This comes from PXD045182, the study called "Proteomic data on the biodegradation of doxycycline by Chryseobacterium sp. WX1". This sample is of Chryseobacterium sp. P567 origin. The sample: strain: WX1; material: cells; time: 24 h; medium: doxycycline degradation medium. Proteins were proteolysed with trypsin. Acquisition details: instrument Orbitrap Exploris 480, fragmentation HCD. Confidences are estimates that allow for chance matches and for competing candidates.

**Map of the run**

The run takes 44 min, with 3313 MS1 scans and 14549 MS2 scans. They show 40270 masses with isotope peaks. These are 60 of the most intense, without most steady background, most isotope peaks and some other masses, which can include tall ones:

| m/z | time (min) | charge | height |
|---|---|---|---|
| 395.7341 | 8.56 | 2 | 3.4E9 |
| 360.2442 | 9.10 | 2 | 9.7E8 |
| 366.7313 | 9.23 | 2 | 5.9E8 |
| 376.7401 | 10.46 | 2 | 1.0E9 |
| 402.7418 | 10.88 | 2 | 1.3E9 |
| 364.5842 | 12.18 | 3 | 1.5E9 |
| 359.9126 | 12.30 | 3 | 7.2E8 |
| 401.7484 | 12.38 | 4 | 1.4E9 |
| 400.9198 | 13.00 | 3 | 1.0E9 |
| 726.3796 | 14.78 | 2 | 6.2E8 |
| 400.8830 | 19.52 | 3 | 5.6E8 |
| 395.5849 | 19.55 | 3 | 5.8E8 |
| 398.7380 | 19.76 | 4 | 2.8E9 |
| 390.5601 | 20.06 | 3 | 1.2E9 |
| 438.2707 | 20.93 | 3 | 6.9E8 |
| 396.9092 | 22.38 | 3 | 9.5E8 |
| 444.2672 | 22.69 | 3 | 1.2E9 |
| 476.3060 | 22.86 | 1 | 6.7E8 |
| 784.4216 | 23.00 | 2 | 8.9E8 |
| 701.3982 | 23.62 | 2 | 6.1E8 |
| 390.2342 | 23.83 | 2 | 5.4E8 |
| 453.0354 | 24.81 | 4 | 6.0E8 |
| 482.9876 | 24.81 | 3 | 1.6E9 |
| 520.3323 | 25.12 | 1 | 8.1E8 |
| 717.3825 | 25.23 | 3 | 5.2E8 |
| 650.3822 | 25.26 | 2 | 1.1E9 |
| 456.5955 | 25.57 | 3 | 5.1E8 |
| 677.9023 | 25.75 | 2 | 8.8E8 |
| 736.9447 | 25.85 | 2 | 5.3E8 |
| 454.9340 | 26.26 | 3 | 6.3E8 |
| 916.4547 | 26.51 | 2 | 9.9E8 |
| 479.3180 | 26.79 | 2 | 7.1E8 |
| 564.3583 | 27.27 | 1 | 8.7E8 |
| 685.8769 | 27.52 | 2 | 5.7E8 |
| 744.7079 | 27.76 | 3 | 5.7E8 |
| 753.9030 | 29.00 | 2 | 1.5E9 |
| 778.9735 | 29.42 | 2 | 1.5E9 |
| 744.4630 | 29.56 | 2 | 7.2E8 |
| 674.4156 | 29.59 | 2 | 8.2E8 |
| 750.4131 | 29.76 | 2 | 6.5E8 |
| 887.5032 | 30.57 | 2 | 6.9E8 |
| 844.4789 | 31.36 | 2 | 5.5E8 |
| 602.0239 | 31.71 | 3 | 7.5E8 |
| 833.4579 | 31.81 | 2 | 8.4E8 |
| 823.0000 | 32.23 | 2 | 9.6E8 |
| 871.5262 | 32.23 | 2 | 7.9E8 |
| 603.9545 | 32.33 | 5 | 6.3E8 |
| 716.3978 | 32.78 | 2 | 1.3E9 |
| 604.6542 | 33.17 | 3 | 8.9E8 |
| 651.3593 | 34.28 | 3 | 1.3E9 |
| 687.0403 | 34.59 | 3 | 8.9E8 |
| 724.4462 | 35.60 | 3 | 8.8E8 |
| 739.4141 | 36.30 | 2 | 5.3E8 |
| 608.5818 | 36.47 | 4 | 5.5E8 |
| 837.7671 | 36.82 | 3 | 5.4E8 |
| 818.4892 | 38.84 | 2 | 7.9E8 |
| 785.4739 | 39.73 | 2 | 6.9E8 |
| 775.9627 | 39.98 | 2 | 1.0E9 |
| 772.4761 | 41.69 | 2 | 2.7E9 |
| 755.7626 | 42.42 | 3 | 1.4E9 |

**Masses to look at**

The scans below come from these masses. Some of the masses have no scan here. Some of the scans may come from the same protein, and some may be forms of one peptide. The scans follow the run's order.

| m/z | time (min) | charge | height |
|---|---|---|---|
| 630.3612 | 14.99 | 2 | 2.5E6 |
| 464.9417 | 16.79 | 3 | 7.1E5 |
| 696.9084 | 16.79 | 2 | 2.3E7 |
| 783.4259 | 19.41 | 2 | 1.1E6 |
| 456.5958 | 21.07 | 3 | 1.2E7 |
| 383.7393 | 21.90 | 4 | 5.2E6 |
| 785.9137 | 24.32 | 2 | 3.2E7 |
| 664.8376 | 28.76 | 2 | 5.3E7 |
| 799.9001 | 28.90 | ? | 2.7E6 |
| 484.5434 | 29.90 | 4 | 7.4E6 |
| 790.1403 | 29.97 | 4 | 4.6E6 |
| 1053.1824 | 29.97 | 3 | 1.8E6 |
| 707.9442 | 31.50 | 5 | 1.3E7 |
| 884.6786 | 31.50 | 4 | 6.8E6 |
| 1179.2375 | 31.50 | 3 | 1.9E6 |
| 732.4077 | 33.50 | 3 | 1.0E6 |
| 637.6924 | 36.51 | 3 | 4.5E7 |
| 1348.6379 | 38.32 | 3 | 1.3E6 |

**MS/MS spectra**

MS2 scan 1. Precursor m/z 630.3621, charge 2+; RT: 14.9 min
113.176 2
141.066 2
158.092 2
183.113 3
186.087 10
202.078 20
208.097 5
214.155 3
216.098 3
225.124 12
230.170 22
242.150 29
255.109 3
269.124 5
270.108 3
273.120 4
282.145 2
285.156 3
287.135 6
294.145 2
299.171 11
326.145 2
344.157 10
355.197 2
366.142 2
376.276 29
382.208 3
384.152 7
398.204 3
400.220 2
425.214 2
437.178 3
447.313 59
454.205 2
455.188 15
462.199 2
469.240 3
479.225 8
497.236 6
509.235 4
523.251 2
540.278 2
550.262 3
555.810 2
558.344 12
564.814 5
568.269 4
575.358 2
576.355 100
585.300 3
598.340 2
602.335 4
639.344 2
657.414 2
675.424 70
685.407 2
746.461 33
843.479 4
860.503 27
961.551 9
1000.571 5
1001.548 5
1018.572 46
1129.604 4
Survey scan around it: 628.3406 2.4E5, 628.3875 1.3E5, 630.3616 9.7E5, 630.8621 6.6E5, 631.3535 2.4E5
Proposed peptides: {"LQGTNAVEAK(+229.16)": 0.99}
Ions assigned:
376.28 y1
447.31 y2
576.36 y3
675.42 y4
746.46 y5
860.50 y6
961.55 y7
1018.57 y8
242.15 b2
299.17 b3
400.22 b4
585.30 b6
558.34 y3-H2O
657.41 y4-H2O
843.48 y6-NH3
1000.57 y8-H2O
1001.55 y8-NH3
1129.60 y9-NH3
564.81 y9-H2O^2
225.12 b2-NH3
282.15 b3-NH3
382.21 b4-H2O
497.24 b5-NH3
568.27 b6-NH3
214.16 a2
158.09 int(QG-CO)
186.09 int(QG)
216.10 int(TN)
255.11 int(GTN-H2O)
269.12 int(QGT-H2O)
273.12 int(GTN)
285.16 int(NAV)
287.14 int(QGT)
344.16 int(GTNA)
230.17 tag ion

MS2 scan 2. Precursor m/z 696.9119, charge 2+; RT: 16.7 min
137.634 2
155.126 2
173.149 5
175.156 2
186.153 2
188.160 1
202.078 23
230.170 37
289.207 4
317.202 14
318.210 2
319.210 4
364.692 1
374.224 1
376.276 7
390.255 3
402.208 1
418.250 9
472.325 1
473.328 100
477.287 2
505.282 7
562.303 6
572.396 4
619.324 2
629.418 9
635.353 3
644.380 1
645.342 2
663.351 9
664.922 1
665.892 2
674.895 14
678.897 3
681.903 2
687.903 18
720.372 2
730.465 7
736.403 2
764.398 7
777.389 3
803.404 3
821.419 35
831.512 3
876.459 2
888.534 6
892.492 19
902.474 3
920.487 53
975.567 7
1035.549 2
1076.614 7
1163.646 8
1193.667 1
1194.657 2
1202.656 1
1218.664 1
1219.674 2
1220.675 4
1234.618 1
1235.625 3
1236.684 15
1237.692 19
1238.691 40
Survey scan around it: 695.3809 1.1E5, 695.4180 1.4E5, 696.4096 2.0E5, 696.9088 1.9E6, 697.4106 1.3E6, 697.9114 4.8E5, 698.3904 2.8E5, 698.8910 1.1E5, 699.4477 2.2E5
Proposed peptides: {"(+229.16)-STSGTTGVPK(+229.16)": 0.90}
Ions assigned:
376.28 y1
473.33 y2
572.40 y3
629.42 y4
730.47 y5
831.51 y6
888.53 y7
975.57 y8
1076.61 y9
317.20 b1
418.25 b2
505.28 b3
562.30 b4
663.35 b5
764.40 b6
821.42 b7
920.49 b8
645.34 b5-H2O
803.40 b7-H2O
902.47 b8-H2O
289.21 a1
390.26 a2
477.29 a3
635.35 a5
736.40 a6
892.49 a8
687.90 p-H2O^2
230.17 tag ion

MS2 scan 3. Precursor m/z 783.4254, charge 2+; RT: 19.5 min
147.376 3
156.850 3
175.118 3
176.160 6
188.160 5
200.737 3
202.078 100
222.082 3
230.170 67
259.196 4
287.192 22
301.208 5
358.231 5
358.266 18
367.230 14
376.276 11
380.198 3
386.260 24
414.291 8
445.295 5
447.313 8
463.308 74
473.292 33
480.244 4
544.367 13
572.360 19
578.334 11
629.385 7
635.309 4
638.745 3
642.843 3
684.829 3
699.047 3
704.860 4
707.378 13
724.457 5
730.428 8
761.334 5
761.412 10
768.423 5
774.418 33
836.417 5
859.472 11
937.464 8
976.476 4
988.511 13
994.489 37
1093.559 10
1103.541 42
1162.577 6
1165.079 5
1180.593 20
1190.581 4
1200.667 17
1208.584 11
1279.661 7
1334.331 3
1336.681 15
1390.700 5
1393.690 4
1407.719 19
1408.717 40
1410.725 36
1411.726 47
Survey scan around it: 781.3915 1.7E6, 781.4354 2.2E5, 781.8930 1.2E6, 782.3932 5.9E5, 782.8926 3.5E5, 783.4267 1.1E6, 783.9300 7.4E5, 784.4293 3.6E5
Proposed peptides: {"(+229.16)-GVSVGTEEDSK(+229.16)": 0.99}
Ions assigned:
376.28 y1
463.31 y2
578.33 y3
707.38 y4
836.42 y5
937.46 y6
994.49 y7
1093.56 y8
1180.59 y9
1279.66 y10
287.19 b1
386.26 b2
473.29 b3
572.36 b4
629.39 b5
730.43 b6
859.47 b7
988.51 b8
1103.54 b9
1190.58 b10
976.48 y7-H2O
1162.58 y9-H2O
259.20 a1
358.27 a2
445.30 a3
544.37 a4
774.42 p-H2O^2
230.17 tag ion

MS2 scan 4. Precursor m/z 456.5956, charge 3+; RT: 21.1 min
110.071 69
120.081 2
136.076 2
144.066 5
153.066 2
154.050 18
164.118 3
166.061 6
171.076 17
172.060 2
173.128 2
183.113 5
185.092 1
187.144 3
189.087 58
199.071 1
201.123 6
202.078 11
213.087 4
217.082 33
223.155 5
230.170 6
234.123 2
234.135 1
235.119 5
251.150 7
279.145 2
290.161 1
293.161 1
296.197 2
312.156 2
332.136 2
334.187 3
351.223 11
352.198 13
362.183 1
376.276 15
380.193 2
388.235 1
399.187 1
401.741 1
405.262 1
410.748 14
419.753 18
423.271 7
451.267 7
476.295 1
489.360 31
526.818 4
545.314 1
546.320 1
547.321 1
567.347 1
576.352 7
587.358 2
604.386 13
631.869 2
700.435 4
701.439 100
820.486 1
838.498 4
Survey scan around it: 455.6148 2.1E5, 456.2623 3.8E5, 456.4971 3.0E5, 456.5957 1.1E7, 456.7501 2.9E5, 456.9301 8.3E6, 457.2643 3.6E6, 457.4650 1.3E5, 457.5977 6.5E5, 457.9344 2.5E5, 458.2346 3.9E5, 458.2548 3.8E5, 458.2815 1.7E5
Proposed peptides: {"SEVTIHPDIK(+229.16)": 0.99}
Ions assigned:
376.28 y1
489.36 y2
604.39 y3
701.44 y4
351.22 y4^2
838.50 y5
419.75 y5^2
476.30 y6^2
526.82 y7^2
576.35 y8^2
217.08 b2
587.36 y3-NH3
820.49 y5-H2O
410.75 y5-H2O^2
567.35 y8-H2O^2
631.87 y9-H2O^2
199.07 b2-H2O
399.19 b4-H2O
189.09 a2
173.13 int(VT-CO)
183.11 int(VT-H2O)
185.09 int(PD-CO)
201.12 int(VT)
213.09 int(PD)
223.16 int(IH-CO)
235.12 int(HP)
251.15 int(IH)
334.19 int(TIH-H2O)
352.20 int(TIH)
451.27 int(VTIH)
110.07 imm. H
230.17 tag ion

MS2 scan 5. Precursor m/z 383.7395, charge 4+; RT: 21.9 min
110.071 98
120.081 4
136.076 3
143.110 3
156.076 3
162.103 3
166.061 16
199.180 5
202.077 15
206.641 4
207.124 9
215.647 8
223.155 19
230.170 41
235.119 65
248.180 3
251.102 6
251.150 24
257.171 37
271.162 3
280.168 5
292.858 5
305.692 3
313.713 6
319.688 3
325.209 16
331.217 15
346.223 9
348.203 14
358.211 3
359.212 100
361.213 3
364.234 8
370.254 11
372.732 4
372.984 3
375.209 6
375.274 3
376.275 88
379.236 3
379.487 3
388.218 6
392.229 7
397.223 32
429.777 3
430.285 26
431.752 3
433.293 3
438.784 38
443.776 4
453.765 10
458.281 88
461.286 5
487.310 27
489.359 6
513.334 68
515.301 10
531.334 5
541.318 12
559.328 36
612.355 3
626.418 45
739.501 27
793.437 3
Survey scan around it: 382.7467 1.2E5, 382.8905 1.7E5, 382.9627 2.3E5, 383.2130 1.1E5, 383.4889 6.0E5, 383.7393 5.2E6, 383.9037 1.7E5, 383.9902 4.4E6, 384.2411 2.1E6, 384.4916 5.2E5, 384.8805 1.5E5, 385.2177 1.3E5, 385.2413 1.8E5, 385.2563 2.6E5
Proposed peptides: {"(+229.16)-EVTPHLIHK(+229.16)": 0.99}
Ions assigned:
376.28 y1
513.33 y2
257.17 y2^2
626.42 y3
313.71 y3^2
739.50 y4
370.25 y4^2
438.78 y5^2
292.86 y5^3
487.31 y6^2
325.21 y6^3
359.21 b1
458.28 b2
559.33 b3
793.44 b5
397.22 b5^2
453.77 b6^2
541.32 b3-H2O
388.22 b5-H2O^2
331.22 a1
430.29 a2
531.33 a3
379.24 p-H2O^4
379.49 p-NH3^4
207.12 int(PH-CO)
223.16 int(HL-CO)
235.12 int(PH)
251.15 int(HL)
348.20 int(PHL)
364.23 int(HLI)
461.29 int(PHLI)
110.07 imm. H
230.17 tag ion

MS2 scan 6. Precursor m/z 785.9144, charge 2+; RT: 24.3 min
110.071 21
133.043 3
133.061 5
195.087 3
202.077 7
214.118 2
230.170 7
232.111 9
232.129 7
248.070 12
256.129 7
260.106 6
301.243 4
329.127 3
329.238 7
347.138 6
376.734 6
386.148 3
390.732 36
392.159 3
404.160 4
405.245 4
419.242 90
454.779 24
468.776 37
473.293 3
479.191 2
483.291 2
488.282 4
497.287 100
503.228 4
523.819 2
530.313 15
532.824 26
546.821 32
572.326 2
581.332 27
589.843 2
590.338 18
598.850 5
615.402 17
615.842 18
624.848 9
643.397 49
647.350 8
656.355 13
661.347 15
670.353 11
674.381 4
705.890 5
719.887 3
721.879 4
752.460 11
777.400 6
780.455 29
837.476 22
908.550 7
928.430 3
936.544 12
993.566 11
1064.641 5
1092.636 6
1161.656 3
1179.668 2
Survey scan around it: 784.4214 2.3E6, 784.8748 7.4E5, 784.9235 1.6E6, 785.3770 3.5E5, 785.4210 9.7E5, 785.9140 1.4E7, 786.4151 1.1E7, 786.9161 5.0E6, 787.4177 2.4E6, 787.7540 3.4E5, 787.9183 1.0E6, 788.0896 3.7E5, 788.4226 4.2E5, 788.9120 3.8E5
Proposed peptides: {"(+229.16)-VSGGLHGVGVSC(+57.02)VN": 0.99}
Ions assigned:
133.06 y1
232.13 y2
392.16 y3
479.19 y4
928.43 y9
329.24 b1
473.29 b3
530.31 b4
643.40 b5
780.46 b6
837.48 b7
419.24 b7^2
936.54 b8
468.78 b8^2
993.57 b9
497.29 b9^2
1092.64 b10
546.82 b10^2
1179.67 b11
590.34 b11^2
670.35 b12^2
719.89 b13^2
214.12 y2-H2O
488.28 b9-H2O^2
1161.66 b11-H2O
581.33 b11-H2O^2
661.35 b12-H2O^2
301.24 a1
615.40 a5
752.46 a6
908.55 a8
1064.64 a10
777.40 p-NH3^2
195.09 int(HG)
232.11 int(C(+57.02)V-CO)
248.07 int(SC(+57.02))
260.11 int(C(+57.02)V)
329.13 int(VSC(+57.02)-H2O)
347.14 int(VSC(+57.02))
404.16 int(GVSC(+57.02))
110.07 imm. H
133.04 imm. C(cam)
230.17 tag ion

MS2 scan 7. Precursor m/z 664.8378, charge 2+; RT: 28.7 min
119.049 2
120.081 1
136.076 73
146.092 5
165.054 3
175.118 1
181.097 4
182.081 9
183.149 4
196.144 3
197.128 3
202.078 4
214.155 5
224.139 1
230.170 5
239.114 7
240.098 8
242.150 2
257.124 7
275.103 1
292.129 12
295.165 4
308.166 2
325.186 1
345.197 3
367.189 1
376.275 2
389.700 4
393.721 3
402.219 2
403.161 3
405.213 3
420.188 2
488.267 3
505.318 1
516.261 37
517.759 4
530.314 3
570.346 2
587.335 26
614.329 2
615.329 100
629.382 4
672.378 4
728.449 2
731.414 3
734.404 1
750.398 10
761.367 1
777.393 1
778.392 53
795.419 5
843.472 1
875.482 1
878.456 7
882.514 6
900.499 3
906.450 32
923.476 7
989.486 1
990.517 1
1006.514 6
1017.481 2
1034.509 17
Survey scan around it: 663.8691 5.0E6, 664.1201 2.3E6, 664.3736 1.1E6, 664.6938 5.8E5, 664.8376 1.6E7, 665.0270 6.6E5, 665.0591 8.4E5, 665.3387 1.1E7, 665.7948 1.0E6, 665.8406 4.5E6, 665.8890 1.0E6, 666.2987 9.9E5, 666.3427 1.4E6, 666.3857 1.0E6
Proposed peptides: {"(+229.16)-DGNVYQQIY": 0.99}
Ions assigned:
182.08 y1
295.17 y2
345.20 b1
402.22 b2
516.26 b3
615.33 b4
778.39 b5
906.45 b6
1034.51 b7
405.21 y3-H2O
761.37 b5-NH3
1017.48 b7-NH3
488.27 a3
587.34 a4
750.40 a5
878.46 a6
1006.51 a7
214.16 int(QI-CO)
242.15 int(QI)
257.12 int(QQ)
292.13 int(YQ)
420.19 int(YQQ)
136.08 imm. Y
230.17 tag ion

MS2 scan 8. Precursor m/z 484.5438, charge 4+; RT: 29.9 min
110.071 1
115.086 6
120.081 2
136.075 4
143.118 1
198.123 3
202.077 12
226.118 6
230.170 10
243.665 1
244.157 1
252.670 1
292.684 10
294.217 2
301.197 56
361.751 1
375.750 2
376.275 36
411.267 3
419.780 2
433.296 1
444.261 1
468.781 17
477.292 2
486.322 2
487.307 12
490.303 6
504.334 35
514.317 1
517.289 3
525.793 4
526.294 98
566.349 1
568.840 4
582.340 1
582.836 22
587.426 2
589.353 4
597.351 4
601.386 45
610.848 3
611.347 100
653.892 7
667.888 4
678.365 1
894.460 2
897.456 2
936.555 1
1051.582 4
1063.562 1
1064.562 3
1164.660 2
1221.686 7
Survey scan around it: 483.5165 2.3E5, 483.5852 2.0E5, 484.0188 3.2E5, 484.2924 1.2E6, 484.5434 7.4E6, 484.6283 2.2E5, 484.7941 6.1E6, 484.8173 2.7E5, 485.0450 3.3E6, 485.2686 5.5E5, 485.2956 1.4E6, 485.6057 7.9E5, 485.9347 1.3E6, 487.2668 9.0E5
Proposed peptides: {"(+229.16)-K(+229.16)YADDLGIPQK(+229.16)": 0.99}
Ions assigned:
376.28 y1
504.33 y2
252.67 y2^2
601.39 y3
301.20 y3^2
587.43 b1
294.22 b1^2
375.75 b2^2
411.27 b3^2
936.56 b4
468.78 b4^2
1051.58 b5
526.29 b5^2
1164.66 b6
582.84 b6^2
1221.69 b7
611.35 b7^2
667.89 b8^2
486.32 y2-H2O
487.31 y2-NH3
244.16 y2-NH3^2
292.68 y3-NH3^2
517.29 b5-H2O^2
198.12 int(PQ-CO)
226.12 int(PQ)
136.08 imm. Y
230.17 tag ion

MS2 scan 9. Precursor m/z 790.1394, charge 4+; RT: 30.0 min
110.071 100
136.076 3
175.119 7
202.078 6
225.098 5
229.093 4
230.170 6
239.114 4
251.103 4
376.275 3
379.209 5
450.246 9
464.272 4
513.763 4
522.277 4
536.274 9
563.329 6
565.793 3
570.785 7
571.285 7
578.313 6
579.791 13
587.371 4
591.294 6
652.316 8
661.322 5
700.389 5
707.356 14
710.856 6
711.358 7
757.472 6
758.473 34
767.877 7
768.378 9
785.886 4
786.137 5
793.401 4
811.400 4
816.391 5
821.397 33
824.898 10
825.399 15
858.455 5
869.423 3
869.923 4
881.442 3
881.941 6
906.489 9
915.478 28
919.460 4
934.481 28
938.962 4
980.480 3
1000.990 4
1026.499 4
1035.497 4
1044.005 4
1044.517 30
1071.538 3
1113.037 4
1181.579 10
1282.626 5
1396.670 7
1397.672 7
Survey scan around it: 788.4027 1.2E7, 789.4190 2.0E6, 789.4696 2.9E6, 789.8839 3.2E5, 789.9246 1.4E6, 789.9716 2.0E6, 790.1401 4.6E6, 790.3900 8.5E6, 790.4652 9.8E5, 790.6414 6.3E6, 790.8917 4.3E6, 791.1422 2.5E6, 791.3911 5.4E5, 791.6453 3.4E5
Proposed peptides: {"(+229.16)-SFNENLHSYVNNINTHEGGTHLAGFR": 0.99}
Ions assigned:
175.12 y1
379.21 y3
450.25 y4
563.33 y5
700.39 y6
858.46 y8
915.48 y9
1044.52 y10
1181.58 y11
591.29 y11^2
1282.63 y12
1396.67 y13
869.42 y16^2
1044.01 y19^2
464.27 b2
578.31 b3
707.36 b4
821.40 b5
934.48 b6
1071.54 b7
536.27 b7^2
579.79 b8^2
661.32 b9^2
710.86 b10^2
767.88 b11^2
824.90 b12^2
881.44 b13^2
513.76 y10-H2O^2
1035.50 y19-NH3^2
570.79 b8-H2O^2
652.32 b9-H2O^2
816.39 b12-NH3^2
980.48 b15-NH3^2
1113.04 b17-H2O^2
793.40 a5
906.49 a6
785.89 p-NH3^4
225.10 int(HS)
229.09 int(NN)
239.11 int(TH)
251.10 int(SY)
110.07 imm. H
136.08 imm. Y
230.17 tag ion
571.29 b8-H2O^2 iso1
711.36 b10^2 iso1
768.38 b11^2 iso1
786.14 p-NH3^4 iso1
825.40 b12^2 iso1
869.92 y16^2 iso1
881.94 b13^2 iso1
1397.67 y13 iso1

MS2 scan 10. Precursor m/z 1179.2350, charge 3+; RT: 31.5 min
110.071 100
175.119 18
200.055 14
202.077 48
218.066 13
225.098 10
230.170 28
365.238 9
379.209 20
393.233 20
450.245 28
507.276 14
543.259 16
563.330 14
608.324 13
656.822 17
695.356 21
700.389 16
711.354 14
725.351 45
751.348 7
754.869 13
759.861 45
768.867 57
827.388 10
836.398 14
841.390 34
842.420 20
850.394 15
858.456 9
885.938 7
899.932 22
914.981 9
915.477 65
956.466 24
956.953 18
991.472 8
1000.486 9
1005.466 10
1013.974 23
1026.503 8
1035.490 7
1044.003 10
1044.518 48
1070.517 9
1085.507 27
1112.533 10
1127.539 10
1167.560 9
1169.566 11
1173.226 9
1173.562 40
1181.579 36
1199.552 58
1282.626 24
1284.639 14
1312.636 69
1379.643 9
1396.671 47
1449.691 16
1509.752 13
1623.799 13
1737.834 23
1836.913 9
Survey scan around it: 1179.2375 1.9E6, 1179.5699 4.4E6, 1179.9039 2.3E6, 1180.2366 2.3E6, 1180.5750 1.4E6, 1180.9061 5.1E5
Against scan 9, this peptide measures about 378.15 Da heavier. Recurring here: that scan's y6, y8, y9, y10, y11, y12, y13 and y19^2. Moved by the same mass: scan 9's b2 to 842.42 (b5 here), b3 to 956.47 (b6 here), b4 to 1085.51 (b7 here), b5 to 1199.55 (b8 here), b6 to 1312.64 (b9 here).
Proposed peptides: {"(+229.16)-YNTSFNENLHSYVNNINTHEGGTHLAGFR": 0.99}
Ions assigned:
175.12 y1
379.21 y3
450.25 y4
563.33 y5
700.39 y6
858.46 y8
915.48 y9
1044.52 y10
1181.58 y11
1282.63 y12
1396.67 y13
1509.75 y14
1623.80 y15
1737.83 y16
1836.91 y17
1000.49 y18^2
1044.00 y19^2
1112.53 y20^2
393.23 b1
507.28 b2
608.32 b3
695.36 b4
842.42 b5
956.47 b6
1085.51 b7
1199.55 b8
1312.64 b9
1449.69 b10
725.35 b10^2
768.87 b11^2
850.39 b12^2
899.93 b13^2
956.95 b14^2
1013.97 b15^2
1070.52 b16^2
1127.54 b17^2
1026.50 y10-H2O
1379.64 y13-NH3
1035.49 y19-NH3^2
759.86 b11-H2O^2
841.39 b12-H2O^2
1005.47 b15-NH3^2
365.24 a1
1284.64 a9
1173.23 p-H2O^3
1173.56 p-NH3^3
225.10 int(HS)
110.07 imm. H
230.17 tag ion

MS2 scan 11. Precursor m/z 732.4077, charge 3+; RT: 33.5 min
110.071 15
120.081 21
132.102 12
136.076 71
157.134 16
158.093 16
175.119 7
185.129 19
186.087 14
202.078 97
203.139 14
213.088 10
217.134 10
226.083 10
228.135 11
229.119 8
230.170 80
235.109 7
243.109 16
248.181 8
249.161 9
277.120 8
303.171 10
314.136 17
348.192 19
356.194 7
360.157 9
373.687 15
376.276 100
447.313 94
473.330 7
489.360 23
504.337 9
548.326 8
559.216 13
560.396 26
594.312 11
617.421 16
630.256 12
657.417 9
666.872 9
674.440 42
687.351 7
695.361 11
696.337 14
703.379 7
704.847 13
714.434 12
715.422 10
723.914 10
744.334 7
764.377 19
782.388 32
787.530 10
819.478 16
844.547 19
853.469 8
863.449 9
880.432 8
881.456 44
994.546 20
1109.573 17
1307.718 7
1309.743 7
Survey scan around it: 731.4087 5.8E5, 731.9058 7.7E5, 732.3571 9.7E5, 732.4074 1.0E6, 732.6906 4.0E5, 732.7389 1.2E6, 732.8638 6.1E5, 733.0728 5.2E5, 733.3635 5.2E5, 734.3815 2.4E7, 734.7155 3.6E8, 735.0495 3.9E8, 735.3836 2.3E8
Proposed peptides: {"(+229.16)-SYNTSVLDNQGLNIAK(+229.16)": 0.90, "(+229.16)-SYNTSVLDNQGLNLAK(+229.16)": 0.10}
Mass alone cannot separate the I and L versions.
Ions assigned for the leading candidate:
376.28 y1
447.31 y2
560.40 y3
674.44 y4
787.53 y5
844.55 y6
594.31 b3
695.36 b4
782.39 b5
881.46 b6
994.55 b7
1109.57 b8
657.42 y4-NH3
764.38 b5-H2O
863.45 b6-H2O
157.13 int(IA-CO)
158.09 int(QG-CO)
185.13 int(IA)
186.09 int(QG)
228.14 int(LN)
229.12 int(LD)
243.11 int(NQ)
136.08 imm. Y
230.17 tag ion

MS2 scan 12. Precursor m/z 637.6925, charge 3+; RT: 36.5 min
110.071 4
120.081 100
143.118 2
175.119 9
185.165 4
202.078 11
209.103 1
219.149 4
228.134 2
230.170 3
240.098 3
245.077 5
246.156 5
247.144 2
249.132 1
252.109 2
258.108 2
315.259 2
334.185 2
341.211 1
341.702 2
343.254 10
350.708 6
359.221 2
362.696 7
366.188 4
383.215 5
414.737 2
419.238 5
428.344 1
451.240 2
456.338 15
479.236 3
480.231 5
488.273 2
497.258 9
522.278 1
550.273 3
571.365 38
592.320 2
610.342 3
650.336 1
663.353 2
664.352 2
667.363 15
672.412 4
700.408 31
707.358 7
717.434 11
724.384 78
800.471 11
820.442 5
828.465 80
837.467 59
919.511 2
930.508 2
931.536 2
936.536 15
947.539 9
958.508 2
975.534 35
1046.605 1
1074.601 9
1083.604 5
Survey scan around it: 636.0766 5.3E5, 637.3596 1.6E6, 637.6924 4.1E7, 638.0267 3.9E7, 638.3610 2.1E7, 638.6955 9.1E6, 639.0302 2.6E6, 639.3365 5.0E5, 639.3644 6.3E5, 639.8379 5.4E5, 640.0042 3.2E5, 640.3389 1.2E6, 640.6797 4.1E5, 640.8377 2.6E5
Proposed peptides: {"(+229.16)-LIDEQFVIGGINHAR": 0.99}
Ions assigned:
175.12 y1
246.16 y2
383.22 y3
497.26 y4
249.13 y4^2
610.34 y5
667.36 y6
334.19 y6^2
724.38 y7
362.70 y7^2
837.47 y8
419.24 y8^2
936.54 y9
1083.60 y10
343.25 b1
456.34 b2
571.37 b3
700.41 b4
828.47 b5
975.53 b6
1074.60 b7
366.19 y3-NH3
480.23 y4-NH3
650.34 y6-NH3
707.36 y7-NH3
820.44 y8-NH3
919.51 y9-NH3
958.51 b6-NH3
315.26 a1
428.34 a2
672.41 a4
800.47 a5
947.54 a6
1046.61 a7
209.10 int(HA)
219.15 int(FV-CO)
228.13 int(IN)
240.10 int(EQ-H2O)
245.08 int(DE)
247.14 int(FV)
252.11 int(NH)
258.11 int(EQ)
110.07 imm. H
120.08 imm. F
230.17 tag ion

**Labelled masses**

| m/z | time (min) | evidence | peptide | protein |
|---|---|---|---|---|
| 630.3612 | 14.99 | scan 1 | LQGTNAVEAK(+229.16) | sucC |
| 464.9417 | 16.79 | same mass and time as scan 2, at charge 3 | (+229.16)-STSGTTGVPK(+229.16) | Long-chain fatty acid--CoA ligase (A0A411DMK1) |
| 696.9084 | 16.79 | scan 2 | (+229.16)-STSGTTGVPK(+229.16) | Long-chain fatty acid--CoA ligase (A0A411DMK1) |
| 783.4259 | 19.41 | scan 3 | (+229.16)-GVSVGTEEDSK(+229.16) | gyrB |
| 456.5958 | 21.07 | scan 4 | SEVTIHPDIK(+229.16) | Long-chain fatty acid--CoA ligase (A0A411DMK1) |
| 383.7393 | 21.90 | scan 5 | (+229.16)-EVTPHLIHK(+229.16) | sucC |
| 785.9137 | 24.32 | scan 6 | (+229.16)-VSGGLHGVGVSC(+57.02)VN | gyrB |
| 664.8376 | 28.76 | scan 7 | (+229.16)-DGNVYQQIY | gyrB |
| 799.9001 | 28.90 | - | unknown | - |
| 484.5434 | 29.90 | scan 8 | (+229.16)-K(+229.16)YADDLGIPQK(+229.16) | gyrB |
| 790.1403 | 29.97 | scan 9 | (+229.16)-SFNENLHSYVNNINTHEGGTHLAGFR | gyrB |
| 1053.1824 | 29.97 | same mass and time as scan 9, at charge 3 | (+229.16)-SFNENLHSYVNNINTHEGGTHLAGFR | gyrB |
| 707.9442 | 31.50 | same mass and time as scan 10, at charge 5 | (+229.16)-YNTSFNENLHSYVNNINTHEGGTHLAGFR | gyrB |
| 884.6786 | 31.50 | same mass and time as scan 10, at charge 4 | (+229.16)-YNTSFNENLHSYVNNINTHEGGTHLAGFR | gyrB |
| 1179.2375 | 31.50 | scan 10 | (+229.16)-YNTSFNENLHSYVNNINTHEGGTHLAGFR | gyrB |
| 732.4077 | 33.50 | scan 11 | (+229.16)-SYNTSVLDNQGLNIAK(+229.16) | ABC transporter permease (A0A411DJ65) |
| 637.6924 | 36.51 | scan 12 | (+229.16)-LIDEQFVIGGINHAR | ABC transporter permease (A0A411DJ65) |
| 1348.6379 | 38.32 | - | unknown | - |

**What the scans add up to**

- Scans 1 and 5: 2 peptides of Succinate--CoA ligase [ADP-forming] subunit beta (sucC, A0A411DKH7, Chryseobacterium indologenes). These scans cover residues 147-155 and 359-368 of its 396 residues.
- Scans 2 and 4: 2 peptides of Long-chain fatty acid--CoA ligase (EU348_10520, A0A411DMK1, Chryseobacterium indologenes). These scans cover residues 121-130 and 134-143 of its 462 residues.
- Scans 3, 6, 7, 8, 9 and 10: 6 peptides of DNA gyrase subunit B (gyrB, A0A411DLW2, Chryseobacterium indologenes). These scans cover residues 111-124, 137-145, 263-291, 300-310 and 480-490 of its 644 residues.
- Scans 11 and 12: 2 peptides of ABC transporter permease (EU348_04145, A0A411DJ65, Chryseobacterium indologenes). These scans cover residues 75-90 and 200-214 of its 409 residues.